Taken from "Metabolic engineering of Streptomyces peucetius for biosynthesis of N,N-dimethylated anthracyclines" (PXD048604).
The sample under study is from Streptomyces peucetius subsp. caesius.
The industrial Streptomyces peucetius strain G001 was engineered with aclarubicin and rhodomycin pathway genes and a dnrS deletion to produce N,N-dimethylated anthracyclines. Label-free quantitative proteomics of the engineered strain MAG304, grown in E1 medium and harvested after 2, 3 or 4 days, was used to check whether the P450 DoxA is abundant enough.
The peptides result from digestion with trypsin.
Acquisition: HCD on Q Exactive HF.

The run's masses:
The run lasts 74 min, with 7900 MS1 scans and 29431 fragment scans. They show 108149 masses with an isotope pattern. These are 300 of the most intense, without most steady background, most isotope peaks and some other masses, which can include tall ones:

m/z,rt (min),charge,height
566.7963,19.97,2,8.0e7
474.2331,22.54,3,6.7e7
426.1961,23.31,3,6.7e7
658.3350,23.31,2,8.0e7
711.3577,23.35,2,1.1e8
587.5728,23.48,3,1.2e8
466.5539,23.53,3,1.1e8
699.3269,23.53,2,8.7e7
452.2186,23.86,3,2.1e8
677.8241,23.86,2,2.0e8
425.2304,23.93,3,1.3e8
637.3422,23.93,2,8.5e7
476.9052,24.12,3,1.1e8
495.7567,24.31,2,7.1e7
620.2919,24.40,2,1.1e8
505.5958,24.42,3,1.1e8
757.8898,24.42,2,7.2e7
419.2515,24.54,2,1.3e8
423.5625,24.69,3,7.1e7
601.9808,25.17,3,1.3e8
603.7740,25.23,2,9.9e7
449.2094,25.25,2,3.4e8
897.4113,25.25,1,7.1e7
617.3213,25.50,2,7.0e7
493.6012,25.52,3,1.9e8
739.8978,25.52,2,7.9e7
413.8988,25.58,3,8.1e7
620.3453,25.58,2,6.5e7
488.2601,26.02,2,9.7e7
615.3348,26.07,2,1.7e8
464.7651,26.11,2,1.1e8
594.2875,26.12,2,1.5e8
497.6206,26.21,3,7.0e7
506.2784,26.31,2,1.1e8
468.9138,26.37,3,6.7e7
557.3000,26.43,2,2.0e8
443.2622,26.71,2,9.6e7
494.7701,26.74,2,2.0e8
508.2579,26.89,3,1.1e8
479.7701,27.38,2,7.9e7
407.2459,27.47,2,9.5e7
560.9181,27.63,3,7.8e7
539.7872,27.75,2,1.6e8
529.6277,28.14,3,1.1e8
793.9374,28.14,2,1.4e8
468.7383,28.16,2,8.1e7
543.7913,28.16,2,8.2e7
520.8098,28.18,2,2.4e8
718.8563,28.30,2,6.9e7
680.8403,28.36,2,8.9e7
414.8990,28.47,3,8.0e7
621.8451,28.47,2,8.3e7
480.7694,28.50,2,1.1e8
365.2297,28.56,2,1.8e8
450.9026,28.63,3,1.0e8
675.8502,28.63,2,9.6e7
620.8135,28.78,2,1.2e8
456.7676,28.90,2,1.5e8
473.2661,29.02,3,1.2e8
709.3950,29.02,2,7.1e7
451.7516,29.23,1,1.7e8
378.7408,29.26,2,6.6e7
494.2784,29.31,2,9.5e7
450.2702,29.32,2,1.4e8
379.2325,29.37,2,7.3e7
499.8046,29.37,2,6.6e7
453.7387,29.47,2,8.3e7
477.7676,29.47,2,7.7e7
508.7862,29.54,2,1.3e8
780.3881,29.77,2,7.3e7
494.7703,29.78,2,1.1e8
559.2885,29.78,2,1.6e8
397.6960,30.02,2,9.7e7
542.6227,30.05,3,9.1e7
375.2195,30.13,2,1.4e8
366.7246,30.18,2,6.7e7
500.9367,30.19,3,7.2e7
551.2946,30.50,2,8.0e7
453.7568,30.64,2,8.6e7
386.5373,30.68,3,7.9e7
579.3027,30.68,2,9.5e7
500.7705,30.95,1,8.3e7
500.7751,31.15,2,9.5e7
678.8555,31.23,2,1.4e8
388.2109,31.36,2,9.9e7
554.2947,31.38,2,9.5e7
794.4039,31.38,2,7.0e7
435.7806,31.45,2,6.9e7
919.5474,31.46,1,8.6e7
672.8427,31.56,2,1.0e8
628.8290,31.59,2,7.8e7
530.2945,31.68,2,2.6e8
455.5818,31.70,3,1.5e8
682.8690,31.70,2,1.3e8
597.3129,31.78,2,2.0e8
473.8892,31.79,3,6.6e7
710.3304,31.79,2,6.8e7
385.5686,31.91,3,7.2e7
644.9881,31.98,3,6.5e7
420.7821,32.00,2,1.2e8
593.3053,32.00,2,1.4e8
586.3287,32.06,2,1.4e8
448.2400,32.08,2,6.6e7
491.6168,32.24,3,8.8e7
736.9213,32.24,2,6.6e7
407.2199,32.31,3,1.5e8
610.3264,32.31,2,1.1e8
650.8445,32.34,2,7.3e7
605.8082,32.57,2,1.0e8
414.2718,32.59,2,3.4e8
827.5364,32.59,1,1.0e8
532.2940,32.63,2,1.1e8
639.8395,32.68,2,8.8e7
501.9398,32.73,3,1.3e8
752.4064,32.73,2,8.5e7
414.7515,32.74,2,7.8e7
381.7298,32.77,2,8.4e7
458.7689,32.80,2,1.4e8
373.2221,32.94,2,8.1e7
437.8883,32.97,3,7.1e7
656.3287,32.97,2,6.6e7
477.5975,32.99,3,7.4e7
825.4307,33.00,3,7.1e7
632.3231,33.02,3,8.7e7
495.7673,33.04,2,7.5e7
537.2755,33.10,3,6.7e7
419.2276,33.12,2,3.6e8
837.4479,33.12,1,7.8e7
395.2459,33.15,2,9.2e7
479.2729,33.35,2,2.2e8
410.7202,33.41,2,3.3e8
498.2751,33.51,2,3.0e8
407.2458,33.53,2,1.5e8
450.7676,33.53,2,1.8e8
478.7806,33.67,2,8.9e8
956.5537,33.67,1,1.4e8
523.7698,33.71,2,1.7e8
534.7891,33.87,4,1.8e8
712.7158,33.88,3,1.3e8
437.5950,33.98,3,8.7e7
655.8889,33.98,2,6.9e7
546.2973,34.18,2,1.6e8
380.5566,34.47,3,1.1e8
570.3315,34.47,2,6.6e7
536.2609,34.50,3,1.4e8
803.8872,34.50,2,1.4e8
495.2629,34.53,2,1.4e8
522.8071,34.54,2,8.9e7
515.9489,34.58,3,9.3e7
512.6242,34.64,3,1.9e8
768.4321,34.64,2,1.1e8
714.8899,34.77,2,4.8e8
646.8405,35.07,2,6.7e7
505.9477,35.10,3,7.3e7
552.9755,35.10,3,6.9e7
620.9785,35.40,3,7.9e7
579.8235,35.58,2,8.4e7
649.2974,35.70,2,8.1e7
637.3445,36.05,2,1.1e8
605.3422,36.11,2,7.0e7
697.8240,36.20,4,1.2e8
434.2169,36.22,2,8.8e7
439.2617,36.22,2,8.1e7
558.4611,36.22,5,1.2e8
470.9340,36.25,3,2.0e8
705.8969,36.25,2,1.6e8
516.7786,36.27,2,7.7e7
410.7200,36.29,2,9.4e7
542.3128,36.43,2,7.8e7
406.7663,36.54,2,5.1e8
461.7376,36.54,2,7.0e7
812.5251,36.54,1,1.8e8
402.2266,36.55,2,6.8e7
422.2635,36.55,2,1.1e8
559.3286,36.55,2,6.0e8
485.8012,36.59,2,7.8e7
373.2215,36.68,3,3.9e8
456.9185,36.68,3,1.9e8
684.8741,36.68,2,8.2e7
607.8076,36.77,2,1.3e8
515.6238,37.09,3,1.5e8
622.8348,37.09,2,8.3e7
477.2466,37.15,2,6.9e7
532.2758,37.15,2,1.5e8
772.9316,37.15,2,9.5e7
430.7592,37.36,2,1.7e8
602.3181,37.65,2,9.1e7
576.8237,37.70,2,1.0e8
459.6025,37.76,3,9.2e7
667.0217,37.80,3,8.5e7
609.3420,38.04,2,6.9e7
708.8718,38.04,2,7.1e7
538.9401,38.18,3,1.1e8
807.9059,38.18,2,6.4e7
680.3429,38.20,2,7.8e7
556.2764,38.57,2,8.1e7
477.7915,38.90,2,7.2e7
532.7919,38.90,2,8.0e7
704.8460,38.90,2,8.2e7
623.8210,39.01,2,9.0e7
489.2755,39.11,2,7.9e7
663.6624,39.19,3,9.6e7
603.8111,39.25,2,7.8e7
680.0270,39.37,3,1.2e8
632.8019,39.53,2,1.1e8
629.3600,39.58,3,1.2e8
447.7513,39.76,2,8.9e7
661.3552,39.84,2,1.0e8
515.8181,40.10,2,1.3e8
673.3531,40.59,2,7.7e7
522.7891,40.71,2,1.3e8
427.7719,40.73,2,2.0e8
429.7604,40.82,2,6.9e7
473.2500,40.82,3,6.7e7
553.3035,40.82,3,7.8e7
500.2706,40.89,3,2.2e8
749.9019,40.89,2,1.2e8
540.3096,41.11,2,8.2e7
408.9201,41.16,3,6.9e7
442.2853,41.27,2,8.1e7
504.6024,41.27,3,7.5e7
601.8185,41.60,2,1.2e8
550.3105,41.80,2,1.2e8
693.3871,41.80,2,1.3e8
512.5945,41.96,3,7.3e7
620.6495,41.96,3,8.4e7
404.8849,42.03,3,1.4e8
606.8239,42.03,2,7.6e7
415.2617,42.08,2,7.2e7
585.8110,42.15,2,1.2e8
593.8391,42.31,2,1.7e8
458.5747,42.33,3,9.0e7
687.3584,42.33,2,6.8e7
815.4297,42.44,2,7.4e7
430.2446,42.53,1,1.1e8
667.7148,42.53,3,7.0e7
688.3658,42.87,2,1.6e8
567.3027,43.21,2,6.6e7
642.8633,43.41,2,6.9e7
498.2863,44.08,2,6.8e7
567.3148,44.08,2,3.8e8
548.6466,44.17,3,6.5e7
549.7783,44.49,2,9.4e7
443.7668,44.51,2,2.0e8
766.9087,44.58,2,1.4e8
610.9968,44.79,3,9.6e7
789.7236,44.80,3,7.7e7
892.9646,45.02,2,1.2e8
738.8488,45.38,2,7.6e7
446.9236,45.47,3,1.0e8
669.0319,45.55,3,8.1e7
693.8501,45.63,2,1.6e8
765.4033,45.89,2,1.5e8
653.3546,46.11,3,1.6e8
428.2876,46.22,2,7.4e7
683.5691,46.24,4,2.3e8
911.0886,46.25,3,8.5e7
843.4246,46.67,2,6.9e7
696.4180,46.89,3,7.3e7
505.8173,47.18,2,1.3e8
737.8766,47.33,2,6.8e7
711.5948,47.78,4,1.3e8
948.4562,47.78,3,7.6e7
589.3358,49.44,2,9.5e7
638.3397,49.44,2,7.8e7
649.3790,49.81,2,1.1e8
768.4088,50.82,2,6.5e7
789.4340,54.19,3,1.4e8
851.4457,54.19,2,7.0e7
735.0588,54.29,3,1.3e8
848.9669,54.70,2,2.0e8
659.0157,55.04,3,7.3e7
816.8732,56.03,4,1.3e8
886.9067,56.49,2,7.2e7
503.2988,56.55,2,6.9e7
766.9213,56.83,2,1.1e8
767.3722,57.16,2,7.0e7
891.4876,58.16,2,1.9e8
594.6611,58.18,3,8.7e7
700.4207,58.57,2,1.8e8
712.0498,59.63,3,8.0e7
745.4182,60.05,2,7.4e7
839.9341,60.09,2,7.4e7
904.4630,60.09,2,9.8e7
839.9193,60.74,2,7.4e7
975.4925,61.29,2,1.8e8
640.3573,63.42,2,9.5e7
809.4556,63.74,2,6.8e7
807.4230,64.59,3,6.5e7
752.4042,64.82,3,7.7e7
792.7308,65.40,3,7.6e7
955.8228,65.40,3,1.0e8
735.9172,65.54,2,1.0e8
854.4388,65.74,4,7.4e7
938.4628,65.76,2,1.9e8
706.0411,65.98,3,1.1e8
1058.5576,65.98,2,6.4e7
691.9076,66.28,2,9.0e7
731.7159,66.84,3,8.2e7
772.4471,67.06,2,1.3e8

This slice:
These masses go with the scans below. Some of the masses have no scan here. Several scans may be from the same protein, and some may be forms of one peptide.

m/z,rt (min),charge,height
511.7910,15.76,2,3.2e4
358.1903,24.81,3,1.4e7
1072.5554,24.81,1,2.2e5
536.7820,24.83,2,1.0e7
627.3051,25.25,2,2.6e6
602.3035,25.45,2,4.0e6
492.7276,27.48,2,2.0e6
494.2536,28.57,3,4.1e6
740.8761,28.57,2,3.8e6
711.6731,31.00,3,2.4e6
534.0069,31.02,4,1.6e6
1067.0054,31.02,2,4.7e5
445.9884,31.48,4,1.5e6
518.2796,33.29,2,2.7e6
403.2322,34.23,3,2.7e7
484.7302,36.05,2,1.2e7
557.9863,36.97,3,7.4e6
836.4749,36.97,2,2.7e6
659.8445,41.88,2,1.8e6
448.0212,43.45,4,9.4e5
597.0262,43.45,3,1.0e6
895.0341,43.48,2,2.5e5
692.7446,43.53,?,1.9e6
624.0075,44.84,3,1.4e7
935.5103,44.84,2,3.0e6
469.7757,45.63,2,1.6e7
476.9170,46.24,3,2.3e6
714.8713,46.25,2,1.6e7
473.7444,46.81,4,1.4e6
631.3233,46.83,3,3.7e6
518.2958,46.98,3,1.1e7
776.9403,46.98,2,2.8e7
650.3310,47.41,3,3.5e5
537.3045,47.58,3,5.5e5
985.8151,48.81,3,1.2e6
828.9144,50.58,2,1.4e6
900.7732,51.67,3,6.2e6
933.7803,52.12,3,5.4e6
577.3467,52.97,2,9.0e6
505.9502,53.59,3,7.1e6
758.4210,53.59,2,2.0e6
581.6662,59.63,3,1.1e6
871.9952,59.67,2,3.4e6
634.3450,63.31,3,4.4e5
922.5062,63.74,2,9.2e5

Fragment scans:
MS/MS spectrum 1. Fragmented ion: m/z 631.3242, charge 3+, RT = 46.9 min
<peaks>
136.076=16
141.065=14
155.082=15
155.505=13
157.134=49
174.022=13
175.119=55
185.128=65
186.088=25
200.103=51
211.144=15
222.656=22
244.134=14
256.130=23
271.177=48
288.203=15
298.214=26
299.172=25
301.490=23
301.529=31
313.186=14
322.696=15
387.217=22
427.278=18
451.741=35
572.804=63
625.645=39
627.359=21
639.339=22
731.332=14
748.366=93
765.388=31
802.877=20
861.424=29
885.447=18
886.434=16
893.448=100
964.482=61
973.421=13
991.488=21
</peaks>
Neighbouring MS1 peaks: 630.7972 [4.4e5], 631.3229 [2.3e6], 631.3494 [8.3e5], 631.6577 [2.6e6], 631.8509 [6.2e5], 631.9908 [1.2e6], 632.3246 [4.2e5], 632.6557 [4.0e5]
Fragment annotation:
175.12	y1
288.20	y2
222.66	y3^2
322.70	y5^2
387.22	y6^2
451.74	y7^2
572.80	y9^2
748.37	b6
802.88	b13^2
271.18	y2-NH3
427.28	y3-NH3
627.36	y5-NH3
885.45	y7-NH3
731.33	b6-NH3
625.65	precursor-NH3^3
Candidates, best first:
#1 RLESFDLEEEAERLR - 0.99

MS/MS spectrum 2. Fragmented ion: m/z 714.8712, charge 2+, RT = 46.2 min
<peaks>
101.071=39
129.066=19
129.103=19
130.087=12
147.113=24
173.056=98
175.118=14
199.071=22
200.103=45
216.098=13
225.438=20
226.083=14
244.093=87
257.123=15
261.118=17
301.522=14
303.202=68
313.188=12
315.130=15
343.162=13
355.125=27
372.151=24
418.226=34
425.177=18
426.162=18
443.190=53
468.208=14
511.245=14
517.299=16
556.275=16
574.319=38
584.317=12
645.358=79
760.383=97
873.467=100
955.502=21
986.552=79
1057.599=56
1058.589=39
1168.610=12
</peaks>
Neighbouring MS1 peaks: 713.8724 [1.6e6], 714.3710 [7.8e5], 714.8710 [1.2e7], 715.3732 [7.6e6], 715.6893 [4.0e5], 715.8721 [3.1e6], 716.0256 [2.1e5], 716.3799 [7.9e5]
Fragment annotation:
147.11	y1
303.20	y3
418.23	y4
517.30	y5
574.32	y6
645.36	y7
760.38	y8
873.47	y9
986.55	y10
1057.60	y11
173.06	b2
244.09	b3
372.15	b4
443.19	b5
556.28	b6
129.10	y1-H2O
130.09	y1-NH3
1168.61	y12-NH3
584.32	y12-H2O^2
226.08	b3-H2O
355.13	b4-NH3
425.18	b5-H2O
426.16	b5-NH3
216.10	a3
129.07	int(GA)
200.10	int(AQ)
257.12	int(GAQ)
313.19	int(QAL)
343.16	int(DAGV)
101.07	imm(Q)
Candidates, best first:
#1 DGAQALIDAGVDGVK - 0.99
Protein: Inosine-5'-monophosphate dehydrogenase (guaB, A0ABY6IA49)

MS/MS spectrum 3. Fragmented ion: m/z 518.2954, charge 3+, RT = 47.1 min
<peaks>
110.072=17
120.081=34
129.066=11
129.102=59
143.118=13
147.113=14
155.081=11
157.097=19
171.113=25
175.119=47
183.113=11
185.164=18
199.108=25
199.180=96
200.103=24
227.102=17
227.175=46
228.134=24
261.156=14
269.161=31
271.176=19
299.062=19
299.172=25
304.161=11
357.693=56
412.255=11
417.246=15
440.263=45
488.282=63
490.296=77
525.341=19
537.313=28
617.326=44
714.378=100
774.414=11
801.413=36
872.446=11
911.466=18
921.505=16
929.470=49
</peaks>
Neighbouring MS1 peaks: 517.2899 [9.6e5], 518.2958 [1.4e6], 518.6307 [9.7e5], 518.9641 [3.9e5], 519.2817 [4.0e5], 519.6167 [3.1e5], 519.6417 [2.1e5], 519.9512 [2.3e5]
Fragment annotation:
175.12	y1
304.16	y2
417.25	y3
488.28	y4
617.33	y5
714.38	y6
357.69	y6^2
801.41	y7
872.45	y8
929.47	y9
227.18	b2
525.34	b6
911.47	y9-H2O
199.18	a2
129.07	int(GA)
129.10	int(VG-CO)
143.12	int(AV-CO)
157.10	int(VG)
171.11	int(AV)
199.11	int(PE-CO)
200.10	int(GAA)
227.10	int(PE)
228.13	int(VGA)
299.17	int(VGAA)
Candidates, best first:
#1 LLVGAAVGASPEALER - 0.99
Protein: Inosine-5'-monophosphate dehydrogenase (guaB, A0ABY6IA49)

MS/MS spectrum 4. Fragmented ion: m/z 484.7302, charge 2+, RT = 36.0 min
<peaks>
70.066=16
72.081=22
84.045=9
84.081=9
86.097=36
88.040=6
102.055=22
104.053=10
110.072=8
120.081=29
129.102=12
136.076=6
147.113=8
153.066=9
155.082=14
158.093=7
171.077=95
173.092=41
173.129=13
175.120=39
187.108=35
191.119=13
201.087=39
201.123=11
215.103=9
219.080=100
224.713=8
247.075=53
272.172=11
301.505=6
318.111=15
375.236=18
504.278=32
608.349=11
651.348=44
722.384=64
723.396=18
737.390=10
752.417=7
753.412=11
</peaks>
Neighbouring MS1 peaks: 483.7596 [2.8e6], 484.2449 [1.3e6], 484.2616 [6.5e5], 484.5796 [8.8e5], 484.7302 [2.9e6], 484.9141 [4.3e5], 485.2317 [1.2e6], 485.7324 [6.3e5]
Fragment annotation:
175.12	y1
375.24	y3
504.28	y4
651.35	y5
722.38	y6
247.08	b2
318.11	b3
158.09	y1-NH3
88.04	a1
219.08	a2
173.13	int(TV-CO)
201.12	int(TV)
72.08	imm(V)
84.05	imm(E-H2O)
102.06	imm(E)
104.05	imm(M)
120.08	imm(F)
Candidates, best first:
#1 DMAFETVR - 0.99
Protein: Inosine-5'-monophosphate dehydrogenase (guaB, A0ABY6IA49)

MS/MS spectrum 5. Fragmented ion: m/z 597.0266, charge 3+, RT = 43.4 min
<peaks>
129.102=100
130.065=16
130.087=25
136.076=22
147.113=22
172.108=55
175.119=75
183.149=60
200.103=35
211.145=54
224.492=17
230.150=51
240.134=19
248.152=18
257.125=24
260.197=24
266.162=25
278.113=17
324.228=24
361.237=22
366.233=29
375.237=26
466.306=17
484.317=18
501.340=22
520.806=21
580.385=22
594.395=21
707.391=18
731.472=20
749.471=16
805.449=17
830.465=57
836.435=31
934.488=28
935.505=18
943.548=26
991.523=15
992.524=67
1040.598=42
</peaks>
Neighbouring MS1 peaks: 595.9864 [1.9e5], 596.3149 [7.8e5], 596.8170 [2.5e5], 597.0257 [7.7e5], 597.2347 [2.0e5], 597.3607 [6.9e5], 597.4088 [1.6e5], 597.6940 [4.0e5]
Fragment annotation:
147.11	y1
260.20	y2
501.34	y5
830.47	y8
943.55	y9
1040.60	y10
520.81	y10^2
266.16	b2
749.47	b6
375.24	b6^2
129.10	y1-H2O
130.09	y1-NH3
484.32	y5-NH3
248.15	b2-H2O
361.24	b3-H2O
366.23	b6-H2O^2
324.23	int(LPL)
Candidates, best first:
#1 HKIEKLPLVDDAGILK - 0.90
Protein: Inosine-5'-monophosphate dehydrogenase (guaB, A0ABY6IA49)

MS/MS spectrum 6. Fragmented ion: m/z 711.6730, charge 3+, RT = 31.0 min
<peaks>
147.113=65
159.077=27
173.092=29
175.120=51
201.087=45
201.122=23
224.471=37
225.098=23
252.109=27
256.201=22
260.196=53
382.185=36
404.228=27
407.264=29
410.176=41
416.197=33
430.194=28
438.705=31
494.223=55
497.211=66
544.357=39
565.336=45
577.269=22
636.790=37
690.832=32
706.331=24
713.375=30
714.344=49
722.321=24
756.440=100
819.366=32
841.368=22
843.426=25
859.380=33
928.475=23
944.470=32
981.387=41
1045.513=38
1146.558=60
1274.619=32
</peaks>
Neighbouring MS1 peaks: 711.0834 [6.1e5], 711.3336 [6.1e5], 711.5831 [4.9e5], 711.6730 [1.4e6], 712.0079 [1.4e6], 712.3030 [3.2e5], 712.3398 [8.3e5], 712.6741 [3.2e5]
Fragment annotation:
147.11	y1
260.20	y2
407.26	y3
565.34	y5
843.43	y7
944.47	y8
1045.51	y9
1146.56	y10
1274.62	y11
159.08	b2
410.18	b4
497.21	b5
722.32	b8
859.38	b9
430.19	b9^2
494.22	b10^2
841.37	b9-H2O
636.79	b13-H2O^2
382.19	a4
225.10	int(HS)
252.11	int(NH)
Candidates, best first:
#1 SANHSPAGHQTTTYDSAFLK - 0.99

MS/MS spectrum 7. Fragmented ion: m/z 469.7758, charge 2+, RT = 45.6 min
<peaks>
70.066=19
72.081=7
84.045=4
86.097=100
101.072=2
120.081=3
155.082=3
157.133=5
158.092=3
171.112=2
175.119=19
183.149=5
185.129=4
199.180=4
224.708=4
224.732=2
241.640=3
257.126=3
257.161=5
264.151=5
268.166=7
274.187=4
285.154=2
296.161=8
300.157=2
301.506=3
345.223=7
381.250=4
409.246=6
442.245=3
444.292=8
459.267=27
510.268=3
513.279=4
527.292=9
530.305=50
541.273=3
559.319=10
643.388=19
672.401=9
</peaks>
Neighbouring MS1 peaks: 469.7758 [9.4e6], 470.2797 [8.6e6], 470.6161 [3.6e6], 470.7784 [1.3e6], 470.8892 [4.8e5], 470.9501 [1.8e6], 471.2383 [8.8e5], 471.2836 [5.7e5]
Fragment annotation:
175.12	y1
345.22	y3
444.29	y4
643.39	y7
296.16	b3
158.09	y1-NH3
84.05	a1
155.08	a2
268.17	a3
157.13	int(AL-CO)
171.11	int(VA)
185.13	int(AL)
72.08	imm(V)
86.10	imm(L/I)
101.07	imm(Q)
Candidates, best first:
#1 [Gln->pyro-Glu]-QALAAGVVAR - 0.40

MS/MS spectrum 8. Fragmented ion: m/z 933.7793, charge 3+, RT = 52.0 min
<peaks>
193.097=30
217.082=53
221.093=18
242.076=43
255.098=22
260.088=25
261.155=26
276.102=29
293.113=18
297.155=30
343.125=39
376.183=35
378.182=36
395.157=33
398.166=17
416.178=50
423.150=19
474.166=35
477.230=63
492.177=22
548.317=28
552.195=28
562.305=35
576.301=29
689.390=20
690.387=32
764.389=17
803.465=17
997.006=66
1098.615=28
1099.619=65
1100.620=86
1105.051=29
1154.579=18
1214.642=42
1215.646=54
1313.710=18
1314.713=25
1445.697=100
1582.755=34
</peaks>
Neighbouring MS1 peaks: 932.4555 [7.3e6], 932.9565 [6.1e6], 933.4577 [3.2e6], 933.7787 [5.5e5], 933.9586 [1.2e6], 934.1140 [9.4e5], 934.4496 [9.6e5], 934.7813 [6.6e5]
Fragment annotation:
378.18	y3
562.31	y5
1445.70	y14
1582.76	y15
997.01	y19^2
1105.05	y21^2
1154.58	y22^2
217.08	b2
492.18	b5
343.13	b4-H2O
474.17	b5-H2O
276.10	int(SGM)
548.32	int(PITVH)
Candidates, best first:
#1 SESGMVTDPITVHPDATLAEADALC[Carbamidomethyl]AK - 0.45
#2 SESGMVTDPITVHPDATLAEADAIC[Carbamidomethyl]AK - 0.45
I/L variants: identical fragment masses.
Protein: Inosine-5'-monophosphate dehydrogenase (guaB, A0ABY6IA49)

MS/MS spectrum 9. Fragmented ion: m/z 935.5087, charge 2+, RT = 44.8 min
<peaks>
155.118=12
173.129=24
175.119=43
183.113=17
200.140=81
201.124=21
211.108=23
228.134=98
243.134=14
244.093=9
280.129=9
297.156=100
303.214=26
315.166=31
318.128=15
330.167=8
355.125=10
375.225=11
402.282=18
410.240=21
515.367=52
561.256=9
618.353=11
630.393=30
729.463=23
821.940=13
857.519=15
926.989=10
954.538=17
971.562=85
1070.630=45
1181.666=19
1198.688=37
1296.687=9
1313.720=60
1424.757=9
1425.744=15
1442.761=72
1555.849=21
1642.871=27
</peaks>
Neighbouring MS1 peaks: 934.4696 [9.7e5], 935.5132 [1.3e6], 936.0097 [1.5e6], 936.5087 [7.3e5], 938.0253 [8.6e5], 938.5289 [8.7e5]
Fragment annotation:
175.12	y1
303.21	y2
402.28	y3
515.37	y4
630.39	y5
729.46	y6
857.52	y7
971.56	y8
1070.63	y9
1198.69	y10
1313.72	y11
1442.76	y12
1555.85	y13
1642.87	y14
821.94	y14^2
228.13	b2
315.17	b3
954.54	y8-NH3
1181.67	y10-NH3
1296.69	y11-NH3
1424.76	y12-H2O
1425.74	y12-NH3
211.11	b2-NH3
297.16	b3-H2O
410.24	b4-H2O
200.14	a2
926.99	precursor-NH3^2
173.13	int(LS-CO)
183.11	int(LS-H2O)
201.12	int(LS)
243.13	int(IE)
244.09	int(DQ)
330.17	int(SIE)
Candidates, best first:
#1 NLSIEDQVNQVDLVKR - 0.99
Protein: Inosine-5'-monophosphate dehydrogenase (guaB, A0ABY6IA49)

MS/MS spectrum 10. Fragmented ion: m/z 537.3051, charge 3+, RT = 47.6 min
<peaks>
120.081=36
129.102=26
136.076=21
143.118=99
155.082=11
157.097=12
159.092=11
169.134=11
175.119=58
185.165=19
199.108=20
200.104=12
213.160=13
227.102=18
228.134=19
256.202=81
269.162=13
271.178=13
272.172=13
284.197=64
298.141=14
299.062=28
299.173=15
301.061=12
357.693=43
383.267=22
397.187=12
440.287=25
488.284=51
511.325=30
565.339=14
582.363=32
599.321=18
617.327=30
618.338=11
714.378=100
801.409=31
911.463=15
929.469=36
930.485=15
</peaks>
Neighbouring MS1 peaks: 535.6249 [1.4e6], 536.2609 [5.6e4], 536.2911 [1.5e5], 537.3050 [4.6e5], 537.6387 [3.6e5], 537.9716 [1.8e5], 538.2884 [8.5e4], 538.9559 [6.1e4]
Against scan 3, this peptide measures about 57.03 Da heavier. The peaks in common include scan 3's y1, y4, y5, y6, y6^2, y7 and y9. Shifted by that mass: that scan's b2 to 284.20, b6 to 582.36.
Fragment annotation:
175.12	y1
488.28	y4
617.33	y5
714.38	y6
357.69	y6^2
801.41	y7
929.47	y9
284.20	b2
383.27	b3
440.29	b4
511.33	b5
582.36	b6
599.32	y5-H2O
911.46	y9-H2O
143.12	a1
256.20	a2
129.10	int(VG-CO)
157.10	int(VG)
185.17	int(LV-CO)
199.11	int(PE-CO)
200.10	int(GAA)
213.16	int(LV)
227.10	int(PE)
228.13	int(VGA)
298.14	int(PEA)
299.17	int(VGAA)
Candidates, best first:
#1 [Carbamidomethyl]-LLVGAAVGASPEALER - 0.75
Protein: Inosine-5'-monophosphate dehydrogenase (guaB, A0ABY6IA49), if the peptide is right

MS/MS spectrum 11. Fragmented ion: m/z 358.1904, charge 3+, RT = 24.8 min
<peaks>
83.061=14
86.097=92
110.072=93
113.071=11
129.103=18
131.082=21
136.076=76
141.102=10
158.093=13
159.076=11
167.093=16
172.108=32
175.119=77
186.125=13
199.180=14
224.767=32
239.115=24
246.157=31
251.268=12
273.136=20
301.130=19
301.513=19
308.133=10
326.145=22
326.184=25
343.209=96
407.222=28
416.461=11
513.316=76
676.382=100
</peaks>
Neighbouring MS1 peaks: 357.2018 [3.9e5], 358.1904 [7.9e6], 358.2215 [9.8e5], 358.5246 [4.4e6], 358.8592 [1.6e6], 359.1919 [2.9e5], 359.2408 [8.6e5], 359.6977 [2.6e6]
Fragment annotation:
175.12	y1
246.16	y2
343.21	y3
172.11	y3^2
513.32	y5
676.38	y6
407.22	y7^2
159.08	b2
158.09	y1-NH3
326.18	y3-NH3
131.08	a2
239.12	int(TH)
273.14	int(HY-CO)
301.13	int(HY)
308.13	int(STH-H2O)
326.15	int(STH)
86.10	imm(L/I)
110.07	imm(H)
136.08	imm(Y)
Candidates, best first:
#1 ASTHYGLPAR - 0.99

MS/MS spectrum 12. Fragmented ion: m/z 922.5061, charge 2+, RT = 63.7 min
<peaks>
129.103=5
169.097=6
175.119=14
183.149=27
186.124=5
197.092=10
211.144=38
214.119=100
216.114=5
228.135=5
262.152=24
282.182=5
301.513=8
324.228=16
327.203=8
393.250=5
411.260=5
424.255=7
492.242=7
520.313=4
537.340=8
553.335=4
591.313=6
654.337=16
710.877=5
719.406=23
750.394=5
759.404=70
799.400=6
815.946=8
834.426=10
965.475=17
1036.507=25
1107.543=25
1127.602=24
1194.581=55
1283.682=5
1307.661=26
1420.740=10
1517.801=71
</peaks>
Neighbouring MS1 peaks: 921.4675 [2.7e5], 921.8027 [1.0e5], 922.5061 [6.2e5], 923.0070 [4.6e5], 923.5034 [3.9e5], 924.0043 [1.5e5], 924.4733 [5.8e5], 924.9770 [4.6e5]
Fragment annotation:
175.12	y1
262.15	y2
492.24	y4
591.31	y5
719.41	y6
834.43	y7
965.48	y8
1036.51	y9
1107.54	y10
1194.58	y11
1307.66	y12
654.34	y12^2
1420.74	y13
710.88	y13^2
1517.80	y14
759.40	y14^2
815.95	y15^2
214.12	b2
327.20	b3
424.26	b4
537.34	b5
750.39	y14-H2O^2
197.09	b2-NH3
520.31	b5-NH3
186.12	a2
183.15	int(IP-CO)
211.14	int(IP)
228.14	int(NI)
324.23	int(IPL)
411.26	int(PLLS)
553.34	int(PLLSAA)
Candidates, best first:
#1 VNIPLLSAAMDKVTESR - 0.99
Protein: Inosine-5'-monophosphate dehydrogenase (guaB, A0ABY6IA49)

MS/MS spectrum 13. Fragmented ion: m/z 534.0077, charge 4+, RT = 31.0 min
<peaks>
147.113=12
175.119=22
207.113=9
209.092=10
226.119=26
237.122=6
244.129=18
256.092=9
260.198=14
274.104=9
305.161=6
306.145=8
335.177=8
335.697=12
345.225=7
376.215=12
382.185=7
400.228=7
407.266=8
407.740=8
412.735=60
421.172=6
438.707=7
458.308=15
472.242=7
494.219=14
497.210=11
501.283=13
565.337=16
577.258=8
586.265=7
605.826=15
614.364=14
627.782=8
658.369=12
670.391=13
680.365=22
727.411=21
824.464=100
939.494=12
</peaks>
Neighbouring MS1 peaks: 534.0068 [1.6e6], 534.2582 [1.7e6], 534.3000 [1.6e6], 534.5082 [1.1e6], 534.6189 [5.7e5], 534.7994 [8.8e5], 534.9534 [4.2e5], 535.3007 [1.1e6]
The same neutral mass as scan 6, in a different charge state and at about the same time. Recurring here: that scan's b5, b10^2, y1, y2, y3 and y5.
Fragment annotation:
147.11	y1
260.20	y2
407.27	y3
565.34	y5
680.37	y6
497.21	b5
494.22	b10^2
256.09	b3-NH3
586.27	b12-H2O^2
Candidates, best first:
#1 SANHSPAGHQTTTYDSAFLK - 0.90

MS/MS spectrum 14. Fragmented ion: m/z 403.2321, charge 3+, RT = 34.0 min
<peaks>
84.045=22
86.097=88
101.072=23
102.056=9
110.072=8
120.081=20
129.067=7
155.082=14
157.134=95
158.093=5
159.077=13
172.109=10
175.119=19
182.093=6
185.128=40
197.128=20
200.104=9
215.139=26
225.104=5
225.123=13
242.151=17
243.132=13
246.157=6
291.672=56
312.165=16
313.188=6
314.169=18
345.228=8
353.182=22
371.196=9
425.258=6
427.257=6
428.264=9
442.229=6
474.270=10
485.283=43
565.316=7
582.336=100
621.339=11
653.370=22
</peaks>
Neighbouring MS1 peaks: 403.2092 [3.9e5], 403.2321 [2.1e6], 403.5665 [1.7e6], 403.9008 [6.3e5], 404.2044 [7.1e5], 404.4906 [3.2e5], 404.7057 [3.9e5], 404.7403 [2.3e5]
Fragment annotation:
175.12	y1
246.16	y2
345.23	y3
474.27	y4
242.15	b2
371.20	b3
621.34	b5
158.09	y1-NH3
225.12	b2-NH3
353.18	b3-H2O
101.07	a1
84.05	imm(E-H2O)
86.10	imm(L/I)
102.06	imm(E)
110.07	imm(H)
Candidates, best first:
#1 QLEHLLEVAR - 0.98

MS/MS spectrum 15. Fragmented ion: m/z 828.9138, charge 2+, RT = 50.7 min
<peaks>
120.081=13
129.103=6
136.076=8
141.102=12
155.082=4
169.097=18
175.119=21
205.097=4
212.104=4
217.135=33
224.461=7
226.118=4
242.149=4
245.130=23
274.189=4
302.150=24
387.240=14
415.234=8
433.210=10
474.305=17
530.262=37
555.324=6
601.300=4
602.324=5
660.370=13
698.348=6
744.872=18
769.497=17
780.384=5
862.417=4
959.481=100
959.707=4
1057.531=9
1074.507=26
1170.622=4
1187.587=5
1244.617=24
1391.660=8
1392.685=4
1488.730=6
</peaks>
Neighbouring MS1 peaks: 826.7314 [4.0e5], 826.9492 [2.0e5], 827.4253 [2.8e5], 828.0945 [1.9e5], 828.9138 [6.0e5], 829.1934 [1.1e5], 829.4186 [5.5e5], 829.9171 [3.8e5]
Fragment annotation:
175.12	y1
274.19	y2
474.31	y4
660.37	y6
862.42	y8
959.48	y9
1074.51	y10
1187.59	y11
1244.62	y12
1391.66	y13
1488.73	y14
744.87	y14^2
780.38	y15^2
169.10	b2
698.35	b7
141.10	a2
205.10	int(FG)
217.14	int(PF-CO)
245.13	int(PF)
302.15	int(PFG)
415.23	int(PFGL)
433.21	int(FGLD)
530.26	int(PFGLD)
120.08	imm(F)
Candidates, best first:
#1 PAPFGLDPSDADTVVR - 0.99

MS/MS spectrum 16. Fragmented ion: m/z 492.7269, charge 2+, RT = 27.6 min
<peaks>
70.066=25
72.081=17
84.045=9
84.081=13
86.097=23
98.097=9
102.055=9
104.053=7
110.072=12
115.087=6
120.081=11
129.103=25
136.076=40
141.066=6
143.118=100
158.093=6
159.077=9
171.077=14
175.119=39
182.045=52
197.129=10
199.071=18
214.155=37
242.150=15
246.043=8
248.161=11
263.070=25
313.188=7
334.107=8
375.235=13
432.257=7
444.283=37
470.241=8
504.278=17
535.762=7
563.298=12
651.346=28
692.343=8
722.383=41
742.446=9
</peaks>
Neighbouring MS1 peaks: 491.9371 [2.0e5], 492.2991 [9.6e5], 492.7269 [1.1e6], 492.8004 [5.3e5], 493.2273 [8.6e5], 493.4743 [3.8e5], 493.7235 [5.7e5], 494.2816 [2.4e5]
Compared with scan 4, this peptide measures about 15.99 Da heavier. The peaks in common include that scan's y1, y3, y4, y5 and y6. Shifted by that mass: scan 4's b2 to 263.07, b3 to 334.11.
Fragment annotation:
175.12	y1
375.24	y3
504.28	y4
651.35	y5
722.38	y6
263.07	b2
334.11	b3
158.09	y1-NH3
199.07	b2-CH4SO
72.08	imm(V)
84.05	imm(E-H2O)
102.06	imm(E)
104.05	imm(M)
120.08	imm(F)
Candidates, best first:
#1 DM[Oxidation]AFETVR - 0.99
Protein: Inosine-5'-monophosphate dehydrogenase (guaB, A0ABY6IA49)

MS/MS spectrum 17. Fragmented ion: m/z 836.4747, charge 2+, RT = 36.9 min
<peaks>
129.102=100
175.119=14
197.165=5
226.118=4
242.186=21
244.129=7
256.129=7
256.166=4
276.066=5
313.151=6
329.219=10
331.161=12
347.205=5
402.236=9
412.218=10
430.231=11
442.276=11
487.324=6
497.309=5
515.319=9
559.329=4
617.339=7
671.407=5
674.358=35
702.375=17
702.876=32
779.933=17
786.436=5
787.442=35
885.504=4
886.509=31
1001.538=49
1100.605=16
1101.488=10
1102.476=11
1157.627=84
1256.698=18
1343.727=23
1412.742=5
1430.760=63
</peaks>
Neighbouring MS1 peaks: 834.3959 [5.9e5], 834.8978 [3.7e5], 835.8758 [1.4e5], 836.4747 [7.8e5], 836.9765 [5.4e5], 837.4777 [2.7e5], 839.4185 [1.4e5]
Fragment annotation:
175.12	y1
347.21	y3
617.34	y6
674.36	y7
787.44	y8
886.51	y9
1001.54	y10
1100.61	y11
1157.63	y12
1256.70	y13
1343.73	y14
1430.76	y15
779.93	y16^2
242.19	b2
329.22	b3
515.32	b5
671.41	b7
786.44	b8
885.50	b9
1412.74	y15-H2O
497.31	b5-H2O
487.32	a5
226.12	int(SVG-H2O)
244.13	int(SVG)
256.17	int(VGV)
331.16	int(SSVG)
402.24	int(KSSV)
Candidates, best first:
#1 IKSSVGVDVIGGNVATR - 0.99
Protein: Inosine-5'-monophosphate dehydrogenase (guaB, A0ABY6IA49)

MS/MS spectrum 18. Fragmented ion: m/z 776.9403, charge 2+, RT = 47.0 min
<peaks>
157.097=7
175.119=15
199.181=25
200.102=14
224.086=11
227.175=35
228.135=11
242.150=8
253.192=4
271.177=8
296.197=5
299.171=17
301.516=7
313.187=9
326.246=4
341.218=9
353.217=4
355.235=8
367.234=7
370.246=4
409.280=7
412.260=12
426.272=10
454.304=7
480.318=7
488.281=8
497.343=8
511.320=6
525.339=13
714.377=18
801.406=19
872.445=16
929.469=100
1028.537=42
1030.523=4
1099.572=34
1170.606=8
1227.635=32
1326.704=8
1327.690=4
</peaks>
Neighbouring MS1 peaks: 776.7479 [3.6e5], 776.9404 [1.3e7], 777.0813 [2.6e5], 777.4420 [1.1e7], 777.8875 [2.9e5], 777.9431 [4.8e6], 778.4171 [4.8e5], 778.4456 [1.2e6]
Same neutral mass as scan 3, at another charge and at about the same time. Recurring here: that scan's b2, b6, y1, y4, y6, y7, y8 and y9.
Fragment annotation:
175.12	y1
488.28	y4
714.38	y6
801.41	y7
872.45	y8
929.47	y9
1028.54	y10
1099.57	y11
1170.61	y12
1227.64	y13
1326.70	y14
227.18	b2
326.25	b3
454.30	b5
525.34	b6
199.18	a2
497.34	a6
157.10	int(VG)
200.10	int(GAA)
228.14	int(VGA)
242.15	int(AAV)
299.17	int(VGAA)
341.22	int(LVGA)
Candidates, best first:
#1 LLVGAAVGASPEALER - 0.99
Protein: Inosine-5'-monophosphate dehydrogenase (guaB, A0ABY6IA49)

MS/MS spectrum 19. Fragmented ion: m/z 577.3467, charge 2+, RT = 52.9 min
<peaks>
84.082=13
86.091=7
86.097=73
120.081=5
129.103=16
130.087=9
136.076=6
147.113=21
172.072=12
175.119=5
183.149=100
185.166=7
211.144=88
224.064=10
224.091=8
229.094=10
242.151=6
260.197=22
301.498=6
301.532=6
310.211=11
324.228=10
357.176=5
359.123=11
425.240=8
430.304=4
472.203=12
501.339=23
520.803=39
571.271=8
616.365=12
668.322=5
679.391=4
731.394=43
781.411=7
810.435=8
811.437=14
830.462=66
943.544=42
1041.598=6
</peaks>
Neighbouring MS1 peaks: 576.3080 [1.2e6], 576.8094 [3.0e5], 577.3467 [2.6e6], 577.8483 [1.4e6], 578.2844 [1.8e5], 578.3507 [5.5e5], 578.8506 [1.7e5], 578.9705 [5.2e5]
Relative to scan 5, the neutral mass is about 635.38 Da lighter. The peaks in common include scan 5's y1, y2, y5, y8, y9 and y10^2.
Fragment annotation:
147.11	y1
260.20	y2
430.30	y4
501.34	y5
616.37	y6
731.39	y7
830.46	y8
943.54	y9
520.80	y10^2
211.14	b2
324.23	b3
781.41	b8
129.10	y1-H2O
130.09	y1-NH3
183.15	a2
242.15	int(AGI)
310.21	int(PLV)
357.18	int(DAGI)
359.12	int(DDAG)
425.24	int(PLVD)
84.08	imm(K-NH3)
86.10	imm(L/I)
Candidates, best first:
#1 LPLVDDAGILK - 0.99
Protein: Inosine-5'-monophosphate dehydrogenase (guaB, A0ABY6IA49)

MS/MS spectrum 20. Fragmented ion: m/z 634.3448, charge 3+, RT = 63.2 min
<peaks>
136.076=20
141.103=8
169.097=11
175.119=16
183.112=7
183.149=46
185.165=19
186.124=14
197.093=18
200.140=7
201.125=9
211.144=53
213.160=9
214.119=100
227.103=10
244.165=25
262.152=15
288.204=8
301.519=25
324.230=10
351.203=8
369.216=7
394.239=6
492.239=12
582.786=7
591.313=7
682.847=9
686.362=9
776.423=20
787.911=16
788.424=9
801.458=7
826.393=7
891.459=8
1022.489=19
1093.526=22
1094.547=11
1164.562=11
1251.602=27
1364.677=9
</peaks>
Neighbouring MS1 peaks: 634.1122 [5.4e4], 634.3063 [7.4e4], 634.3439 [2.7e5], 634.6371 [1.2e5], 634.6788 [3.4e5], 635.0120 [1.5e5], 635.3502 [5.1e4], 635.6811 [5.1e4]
Against scan 12, this peptide measures about 57.01 Da heavier. Recurring here: that scan's b2, y1, y2, y4 and y5. Shifted by that mass: scan 12's y6 to 776.42, y7 to 891.46, y8 to 1022.49, y9 to 1093.53, y10 to 1164.56.
Fragment annotation:
175.12	y1
262.15	y2
492.24	y4
591.31	y5
776.42	y6
891.46	y7
1022.49	y8
1093.53	y9
1164.56	y10
582.79	y10^2
1251.60	y11
1364.68	y12
682.85	y12^2
787.91	y14^2
214.12	b2
197.09	b2-NH3
186.12	a2
183.11	int(LS-H2O)
183.15	int(IP-CO)
201.13	int(LS)
211.14	int(IP)
324.23	int(IPL)
Candidates, best first:
#1 VNIPLLSAAMDK[Carbamidomethyl]VTESR - 0.90
Protein: Inosine-5'-monophosphate dehydrogenase (guaB, A0ABY6IA49)

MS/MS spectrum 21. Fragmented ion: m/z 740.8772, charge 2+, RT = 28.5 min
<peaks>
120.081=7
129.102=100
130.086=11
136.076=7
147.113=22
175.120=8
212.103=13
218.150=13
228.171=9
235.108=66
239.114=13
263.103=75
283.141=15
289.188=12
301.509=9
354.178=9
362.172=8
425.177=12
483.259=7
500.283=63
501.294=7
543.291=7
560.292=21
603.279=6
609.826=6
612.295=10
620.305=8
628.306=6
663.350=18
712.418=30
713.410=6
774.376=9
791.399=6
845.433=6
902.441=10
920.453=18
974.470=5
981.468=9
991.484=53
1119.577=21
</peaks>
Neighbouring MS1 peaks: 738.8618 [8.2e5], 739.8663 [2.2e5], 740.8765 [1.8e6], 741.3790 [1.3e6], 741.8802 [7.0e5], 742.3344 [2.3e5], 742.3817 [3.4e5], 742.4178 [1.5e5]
Fragment annotation:
147.11	y1
218.15	y2
289.19	y3
500.28	y5
663.35	y6
791.40	y7
920.45	y8
991.48	y9
1119.58	y10
560.29	y10^2
609.83	y11^2
263.10	b2
362.17	b3
981.47	b8
129.10	y1-H2O
130.09	y1-NH3
483.26	y5-NH3
774.38	y7-NH3
902.44	y8-H2O
974.47	y9-NH3
543.29	b5-H2O
235.11	a2
212.10	int(PN)
228.17	int(VK)
283.14	int(PNA)
354.18	int(PNAA)
120.08	imm(F)
136.08	imm(Y)
Candidates, best first:
#1 DFVKAEQYPNAAK - 0.99
Protein: Inosine-5'-monophosphate dehydrogenase (guaB, A0ABY6IA49)

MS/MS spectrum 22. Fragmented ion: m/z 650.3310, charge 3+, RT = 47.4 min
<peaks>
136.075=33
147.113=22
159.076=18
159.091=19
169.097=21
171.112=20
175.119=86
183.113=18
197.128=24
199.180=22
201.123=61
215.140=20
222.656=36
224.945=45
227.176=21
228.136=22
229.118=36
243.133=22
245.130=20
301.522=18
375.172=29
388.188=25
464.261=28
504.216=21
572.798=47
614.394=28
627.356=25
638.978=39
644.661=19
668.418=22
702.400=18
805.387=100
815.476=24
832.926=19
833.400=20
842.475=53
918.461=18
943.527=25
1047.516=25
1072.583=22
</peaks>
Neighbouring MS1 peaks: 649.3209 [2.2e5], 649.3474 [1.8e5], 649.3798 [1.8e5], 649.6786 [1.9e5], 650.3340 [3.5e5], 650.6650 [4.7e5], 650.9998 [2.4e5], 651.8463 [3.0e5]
Fragment annotation:
175.12	y1
222.66	y3^2
572.80	y9^2
805.39	b6
918.46	b7
1047.52	b8
627.36	y5-NH3
644.66	precursor-NH3^3
Candidates, best first:
#1 [Carbamidomethyl]-RLESFDLEEEAERLR - 0.15
#2 RLE[Carbamidomethyl]SFDLEEEAERLR - 0.05
#3 RLESFD[Carbamidomethyl]LEEEAERLR - 0.05
The site of the modification is ambiguous.

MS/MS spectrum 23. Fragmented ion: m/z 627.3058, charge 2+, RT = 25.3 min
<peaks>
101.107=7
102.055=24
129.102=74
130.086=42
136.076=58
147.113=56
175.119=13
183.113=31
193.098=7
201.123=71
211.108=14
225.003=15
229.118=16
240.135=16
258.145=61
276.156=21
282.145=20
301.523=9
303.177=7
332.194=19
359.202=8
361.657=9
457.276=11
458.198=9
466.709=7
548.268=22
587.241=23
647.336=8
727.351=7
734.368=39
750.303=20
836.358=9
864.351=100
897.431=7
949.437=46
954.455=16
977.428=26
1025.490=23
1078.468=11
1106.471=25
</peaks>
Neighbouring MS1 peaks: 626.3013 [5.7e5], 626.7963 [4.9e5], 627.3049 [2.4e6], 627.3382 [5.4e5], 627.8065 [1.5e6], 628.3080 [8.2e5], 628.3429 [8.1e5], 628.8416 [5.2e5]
Fragment annotation:
147.11	y1
332.19	y3
548.27	y5
647.34	y6
734.37	y7
897.43	y8
954.46	y9
1025.49	y10
229.12	b2
129.10	y1-H2O
130.09	y1-NH3
258.15	y2-NH3
211.11	b2-H2O
282.15	b3-H2O
102.06	a1
201.12	a2
101.11	imm(K)
136.08	imm(Y)
Candidates, best first:
#1 EVAGYSVTDGQK - 0.99

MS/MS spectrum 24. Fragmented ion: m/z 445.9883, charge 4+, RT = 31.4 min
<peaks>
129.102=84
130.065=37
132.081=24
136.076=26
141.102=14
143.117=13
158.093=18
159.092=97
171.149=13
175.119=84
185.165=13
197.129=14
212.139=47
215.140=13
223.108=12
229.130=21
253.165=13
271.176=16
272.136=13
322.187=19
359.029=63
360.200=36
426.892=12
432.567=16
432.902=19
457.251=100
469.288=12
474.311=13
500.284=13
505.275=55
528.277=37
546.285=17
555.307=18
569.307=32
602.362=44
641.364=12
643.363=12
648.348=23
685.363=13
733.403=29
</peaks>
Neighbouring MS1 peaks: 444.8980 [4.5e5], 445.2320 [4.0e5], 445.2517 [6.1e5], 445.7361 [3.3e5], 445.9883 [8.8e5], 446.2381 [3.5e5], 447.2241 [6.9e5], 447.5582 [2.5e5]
Fragment annotation: nothing assigned
Candidates, best first: no peptide assigned

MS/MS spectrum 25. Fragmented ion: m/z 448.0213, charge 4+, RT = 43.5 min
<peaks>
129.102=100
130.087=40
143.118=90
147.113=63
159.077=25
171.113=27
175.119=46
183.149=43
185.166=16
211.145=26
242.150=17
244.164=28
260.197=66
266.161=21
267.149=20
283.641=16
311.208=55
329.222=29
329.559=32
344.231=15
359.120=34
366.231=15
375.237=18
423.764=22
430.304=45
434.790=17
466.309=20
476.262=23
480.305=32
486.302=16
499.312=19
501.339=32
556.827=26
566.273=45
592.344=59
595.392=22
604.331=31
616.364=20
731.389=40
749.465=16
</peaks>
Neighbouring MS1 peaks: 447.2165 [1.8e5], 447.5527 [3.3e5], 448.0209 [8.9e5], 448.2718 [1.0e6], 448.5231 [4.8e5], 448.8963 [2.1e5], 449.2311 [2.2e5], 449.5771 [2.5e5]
Same neutral mass as scan 5, at another charge and at about the same time. The peaks in common include that scan's b2, b6, b6^2, y1, y2 and y5.
Fragment annotation:
147.11	y1
260.20	y2
430.30	y4
501.34	y5
616.36	y6
731.39	y7
266.16	b2
749.47	b6
375.24	b6^2
423.76	b7^2
480.31	b8^2
129.10	y1-H2O
130.09	y1-NH3
366.23	b6-H2O^2
242.15	int(AGI)
359.12	int(DDAG)
Candidates, best first:
#1 HKIEKLPLVDDAGILK - 0.99
Protein: Inosine-5'-monophosphate dehydrogenase (guaB, A0ABY6IA49)

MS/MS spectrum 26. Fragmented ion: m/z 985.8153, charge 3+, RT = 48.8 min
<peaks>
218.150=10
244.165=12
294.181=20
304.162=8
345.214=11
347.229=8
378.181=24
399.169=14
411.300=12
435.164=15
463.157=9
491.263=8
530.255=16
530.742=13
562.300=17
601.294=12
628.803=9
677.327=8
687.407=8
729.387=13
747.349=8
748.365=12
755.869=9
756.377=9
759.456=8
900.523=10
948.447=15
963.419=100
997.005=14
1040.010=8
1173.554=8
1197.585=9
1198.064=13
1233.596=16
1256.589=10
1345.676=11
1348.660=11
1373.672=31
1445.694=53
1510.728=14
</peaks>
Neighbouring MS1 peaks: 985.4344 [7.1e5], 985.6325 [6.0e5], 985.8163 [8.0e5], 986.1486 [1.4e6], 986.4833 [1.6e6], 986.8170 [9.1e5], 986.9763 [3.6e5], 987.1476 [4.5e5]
Fragment annotation:
218.15	y2
378.18	y3
491.26	y4
562.30	y5
677.33	y6
748.37	y7
948.45	y9
1445.69	y14
997.01	y19^2
747.35	b7
963.42	b9
530.74	b10^2
1173.55	b11
1373.67	b13
1510.73	b14
755.87	b14^2
1040.01	b20^2
1256.59	b12-H2O
628.80	b12-H2O^2
1345.68	a13
756.38	b14^2 isotope
Candidates, best first:
#1 RSESGMVTDPITVHPDATLAEADALC[Carbamidomethyl]AK - 0.50
#2 RSESGMVTDPITVHPDATLAEADAIC[Carbamidomethyl]AK - 0.50
I/L variants: identical fragment masses.
Protein: Inosine-5'-monophosphate dehydrogenase (guaB, A0ABY6IA49)

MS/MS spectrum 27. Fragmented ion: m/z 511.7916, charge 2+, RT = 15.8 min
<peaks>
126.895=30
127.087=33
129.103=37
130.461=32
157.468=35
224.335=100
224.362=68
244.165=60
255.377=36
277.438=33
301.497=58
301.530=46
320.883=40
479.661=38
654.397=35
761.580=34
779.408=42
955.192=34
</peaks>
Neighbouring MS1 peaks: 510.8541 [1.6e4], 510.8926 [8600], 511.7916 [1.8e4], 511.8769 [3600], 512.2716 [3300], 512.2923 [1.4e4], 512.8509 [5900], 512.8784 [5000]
Fragment annotation:
244.17	y2
779.41	b8
129.10	y1-H2O
Candidates, best first:
#1 GRTPAPAQPK - 0.60

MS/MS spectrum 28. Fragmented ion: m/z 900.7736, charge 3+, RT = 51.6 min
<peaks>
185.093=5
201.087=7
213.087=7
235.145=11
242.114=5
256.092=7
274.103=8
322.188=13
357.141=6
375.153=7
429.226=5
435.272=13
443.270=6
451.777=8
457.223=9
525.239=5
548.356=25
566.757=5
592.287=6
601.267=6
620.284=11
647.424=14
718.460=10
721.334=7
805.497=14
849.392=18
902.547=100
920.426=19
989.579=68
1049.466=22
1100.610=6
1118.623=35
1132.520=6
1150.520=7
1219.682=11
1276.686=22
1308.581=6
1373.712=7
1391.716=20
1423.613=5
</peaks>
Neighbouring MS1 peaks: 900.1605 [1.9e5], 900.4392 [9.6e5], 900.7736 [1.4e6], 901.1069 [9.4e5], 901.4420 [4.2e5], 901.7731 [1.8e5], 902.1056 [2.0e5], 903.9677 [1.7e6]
Fragment annotation:
322.19	y2
435.27	y3
548.36	y4
647.42	y5
718.46	y6
805.50	y7
902.55	y8
451.78	y8^2
989.58	y9
1118.62	y10
1219.68	y11
1276.69	y12
1391.72	y13
457.22	b4
620.28	b5
721.33	b6
849.39	b8
920.43	b9
1049.47	b10
525.24	b10^2
1150.52	b11
1308.58	b13
1423.61	b14
1100.61	y10-H2O
1373.71	y13-H2O
1132.52	b11-H2O
566.76	b11-H2O^2
235.15	a2
429.23	a4
592.29	a5
185.09	int(SP)
201.09	int(AE)
256.09	int(SAD-H2O)
274.10	int(SAD)
375.15	int(TSAD)
Candidates, best first:
#1 YVGHYTGAAETSADGTESPSAVLLFR as its M+1 isotope - 0.99

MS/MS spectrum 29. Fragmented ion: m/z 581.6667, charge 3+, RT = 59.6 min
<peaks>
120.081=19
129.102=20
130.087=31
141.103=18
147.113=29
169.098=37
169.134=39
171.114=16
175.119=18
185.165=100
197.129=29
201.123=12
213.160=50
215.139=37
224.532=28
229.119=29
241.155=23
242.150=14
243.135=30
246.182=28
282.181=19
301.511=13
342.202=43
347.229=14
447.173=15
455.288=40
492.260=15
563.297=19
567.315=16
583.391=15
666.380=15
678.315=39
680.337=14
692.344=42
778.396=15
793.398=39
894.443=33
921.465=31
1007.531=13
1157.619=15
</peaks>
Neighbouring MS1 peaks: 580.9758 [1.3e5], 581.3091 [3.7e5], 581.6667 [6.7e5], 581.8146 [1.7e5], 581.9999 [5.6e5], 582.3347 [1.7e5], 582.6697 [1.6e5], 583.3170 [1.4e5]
Fragment annotation:
147.11	y1
246.18	y2
347.23	y3
692.34	y6
793.40	y7
894.44	y8
1007.53	y9
213.16	b2
342.20	b3
455.29	b4
129.10	y1-H2O
130.09	y1-NH3
1157.62	y11-H2O
185.17	a2
141.10	int(PA-CO)
169.10	int(PA)
197.13	int(LT-H2O)
201.12	int(TV)
215.14	int(LT)
229.12	int(VE)
243.14	int(EL)
282.18	int(IPA)
447.17	int(TSEE)
Candidates, best first:
#1 LVELIPALTTSEETVK - 0.99

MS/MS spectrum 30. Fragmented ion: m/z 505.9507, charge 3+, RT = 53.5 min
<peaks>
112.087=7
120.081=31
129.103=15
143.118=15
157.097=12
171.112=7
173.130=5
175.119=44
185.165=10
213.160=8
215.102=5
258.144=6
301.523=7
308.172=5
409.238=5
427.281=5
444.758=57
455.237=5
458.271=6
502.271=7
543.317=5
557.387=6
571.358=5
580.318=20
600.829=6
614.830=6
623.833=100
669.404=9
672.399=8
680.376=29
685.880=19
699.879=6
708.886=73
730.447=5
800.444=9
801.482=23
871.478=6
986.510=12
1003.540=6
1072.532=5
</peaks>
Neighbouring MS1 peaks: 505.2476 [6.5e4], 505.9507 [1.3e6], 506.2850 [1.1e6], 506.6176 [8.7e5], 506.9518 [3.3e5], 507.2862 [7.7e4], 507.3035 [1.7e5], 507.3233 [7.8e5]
Fragment annotation:
175.12	y1
557.39	y4
409.24	y6^2
444.76	y7^2
1003.54	y8
502.27	y8^2
580.32	y10^2
623.83	y11^2
680.38	y12^2
708.89	y13^2
157.10	b2
1072.53	b11
427.28	y3-NH3
669.40	y5-NH3
800.44	y6-NH3
871.48	y7-NH3
986.51	y8-NH3
614.83	y11-H2O^2
699.88	y13-H2O^2
129.10	a2
143.12	int(GI-CO)
171.11	int(GI)
215.10	int(VD)
258.14	int(GIS)
112.09	imm(R-NH3)
Candidates, best first:
#1 VGISGVDAMELLRR - 0.99
Protein: Inosine-5'-monophosphate dehydrogenase (guaB, A0ABY6IA49)

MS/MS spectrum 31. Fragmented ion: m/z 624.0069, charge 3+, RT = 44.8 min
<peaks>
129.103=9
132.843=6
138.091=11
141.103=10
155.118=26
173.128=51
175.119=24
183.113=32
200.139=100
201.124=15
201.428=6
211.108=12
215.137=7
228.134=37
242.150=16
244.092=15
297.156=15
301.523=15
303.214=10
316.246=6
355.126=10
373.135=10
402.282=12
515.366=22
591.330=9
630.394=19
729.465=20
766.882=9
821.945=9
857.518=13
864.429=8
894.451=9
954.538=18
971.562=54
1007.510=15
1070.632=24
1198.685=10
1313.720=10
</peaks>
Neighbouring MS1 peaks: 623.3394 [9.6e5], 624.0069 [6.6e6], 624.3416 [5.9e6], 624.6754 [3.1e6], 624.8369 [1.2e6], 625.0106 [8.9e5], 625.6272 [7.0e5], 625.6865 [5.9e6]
Same neutral mass as scan 9, at another charge and at about the same time. Shared peaks include scan 9's y5, y6, y7, y8, y9, y10, y11 and y14^2.
Fragment annotation:
175.12	y1
303.21	y2
402.28	y3
515.37	y4
630.39	y5
729.47	y6
857.52	y7
971.56	y8
1070.63	y9
1198.69	y10
1313.72	y11
821.95	y14^2
228.13	b2
954.54	y8-NH3
591.33	y10-NH3^2
211.11	b2-NH3
297.16	b3-H2O
200.14	a2
173.13	int(LS-CO)
183.11	int(LS-H2O)
201.12	int(LS)
244.09	int(DQ)
355.13	int(EDQ-H2O)
373.14	int(EDQ)
Candidates, best first:
#1 NLSIEDQVNQVDLVKR - 0.99
Protein: Inosine-5'-monophosphate dehydrogenase (guaB, A0ABY6IA49)

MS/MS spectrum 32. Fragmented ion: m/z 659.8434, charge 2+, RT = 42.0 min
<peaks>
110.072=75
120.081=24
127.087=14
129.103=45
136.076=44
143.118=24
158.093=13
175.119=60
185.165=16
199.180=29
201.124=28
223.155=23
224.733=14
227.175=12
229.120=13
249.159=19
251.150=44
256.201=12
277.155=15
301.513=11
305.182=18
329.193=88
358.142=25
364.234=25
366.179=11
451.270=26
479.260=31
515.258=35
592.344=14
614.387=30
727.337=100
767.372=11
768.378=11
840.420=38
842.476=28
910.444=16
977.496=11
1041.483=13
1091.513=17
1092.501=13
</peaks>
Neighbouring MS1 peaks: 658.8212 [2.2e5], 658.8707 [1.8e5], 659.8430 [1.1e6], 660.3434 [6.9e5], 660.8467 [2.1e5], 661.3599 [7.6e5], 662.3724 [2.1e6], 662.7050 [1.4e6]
Fragment annotation:
175.12	y1
329.19	y3
515.26	y5
727.34	y7
840.42	y8
229.12	b2
479.26	b4
592.34	b5
158.09	y1-NH3
201.12	a2
451.27	a4
223.16	int(LH-CO)
251.15	int(LH)
364.23	int(LHL)
366.18	int(DLH)
110.07	imm(H)
Candidates, best first:
#1 IDLHLPDADGPR - 0.90

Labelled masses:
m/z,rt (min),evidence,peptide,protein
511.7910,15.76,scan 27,GRTPAPAQPK (uncertain),-
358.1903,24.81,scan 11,ASTHYGLPAR,-
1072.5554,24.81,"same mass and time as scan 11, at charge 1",ASTHYGLPAR,-
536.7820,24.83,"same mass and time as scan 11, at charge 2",ASTHYGLPAR,-
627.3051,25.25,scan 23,EVAGYSVTDGQK,-
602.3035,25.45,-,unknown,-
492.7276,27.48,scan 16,DM[Oxidation]AFETVR,guaB
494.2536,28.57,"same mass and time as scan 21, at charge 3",DFVKAEQYPNAAK,guaB
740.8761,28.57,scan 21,DFVKAEQYPNAAK,guaB
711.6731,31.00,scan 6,SANHSPAGHQTTTYDSAFLK,-
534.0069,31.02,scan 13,SANHSPAGHQTTTYDSAFLK,-
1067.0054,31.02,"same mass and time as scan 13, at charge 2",SANHSPAGHQTTTYDSAFLK,-
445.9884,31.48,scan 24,unknown,-
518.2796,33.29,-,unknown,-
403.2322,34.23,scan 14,QLEHLLEVAR,-
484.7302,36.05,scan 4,DMAFETVR,guaB
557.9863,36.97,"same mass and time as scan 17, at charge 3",IKSSVGVDVIGGNVATR,guaB
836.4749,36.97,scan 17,IKSSVGVDVIGGNVATR,guaB
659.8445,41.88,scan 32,IDLHLPDADGPR,-
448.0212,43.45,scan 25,HKIEKLPLVDDAGILK,guaB
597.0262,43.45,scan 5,HKIEKLPLVDDAGILK,guaB
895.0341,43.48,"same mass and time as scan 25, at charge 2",HKIEKLPLVDDAGILK,guaB
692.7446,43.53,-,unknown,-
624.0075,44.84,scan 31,NLSIEDQVNQVDLVKR,guaB
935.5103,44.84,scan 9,NLSIEDQVNQVDLVKR,guaB
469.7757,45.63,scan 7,[Gln->pyro-Glu]-QALAAGVVAR (only a guess),-
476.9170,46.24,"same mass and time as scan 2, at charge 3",DGAQALIDAGVDGVK,guaB
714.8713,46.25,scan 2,DGAQALIDAGVDGVK,guaB
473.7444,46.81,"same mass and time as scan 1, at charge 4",RLESFDLEEEAERLR,-
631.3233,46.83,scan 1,RLESFDLEEEAERLR,-
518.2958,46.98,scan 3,LLVGAAVGASPEALER,guaB
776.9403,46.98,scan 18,LLVGAAVGASPEALER,guaB
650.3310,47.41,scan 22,[Carbamidomethyl]-RLESFDLEEEAERLR (only a guess),-
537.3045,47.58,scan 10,[Carbamidomethyl]-LLVGAAVGASPEALER (uncertain),"guaB, if the peptide is right"
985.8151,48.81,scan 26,RSESGMVTDPITVHPDATLAEADALC[Carbamidomethyl]AK (I or L uncertain),guaB
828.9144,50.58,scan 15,PAPFGLDPSDADTVVR,-
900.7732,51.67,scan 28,YVGHYTGAAETSADGTESPSAVLLFR as its M+1 isotope,-
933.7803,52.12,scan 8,SESGMVTDPITVHPDATLAEADALC[Carbamidomethyl]AK (I or L uncertain),guaB
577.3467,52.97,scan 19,LPLVDDAGILK,guaB
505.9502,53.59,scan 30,VGISGVDAMELLRR,guaB
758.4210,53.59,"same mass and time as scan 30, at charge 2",VGISGVDAMELLRR,guaB
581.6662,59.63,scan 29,LVELIPALTTSEETVK,-
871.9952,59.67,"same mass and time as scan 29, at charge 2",LVELIPALTTSEETVK,-
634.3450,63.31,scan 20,VNIPLLSAAMDK[Carbamidomethyl]VTESR,guaB
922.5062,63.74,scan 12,VNIPLLSAAMDKVTESR,guaB

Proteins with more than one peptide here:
- Scans 2, 3, 4, 5, 8, 9, 12, 16, 17, 18, 19, 20, 21, 25, 26, 30 and 31: 12 peptides of Inosine-5'-monophosphate dehydrogenase (guaB, A0ABY6IA49). These scans cover residues 47-63, 80-122, 145-152, 170-199, 206-218, 224-239 and 270-301 of its 499 residues. Scan 10 may belong here too.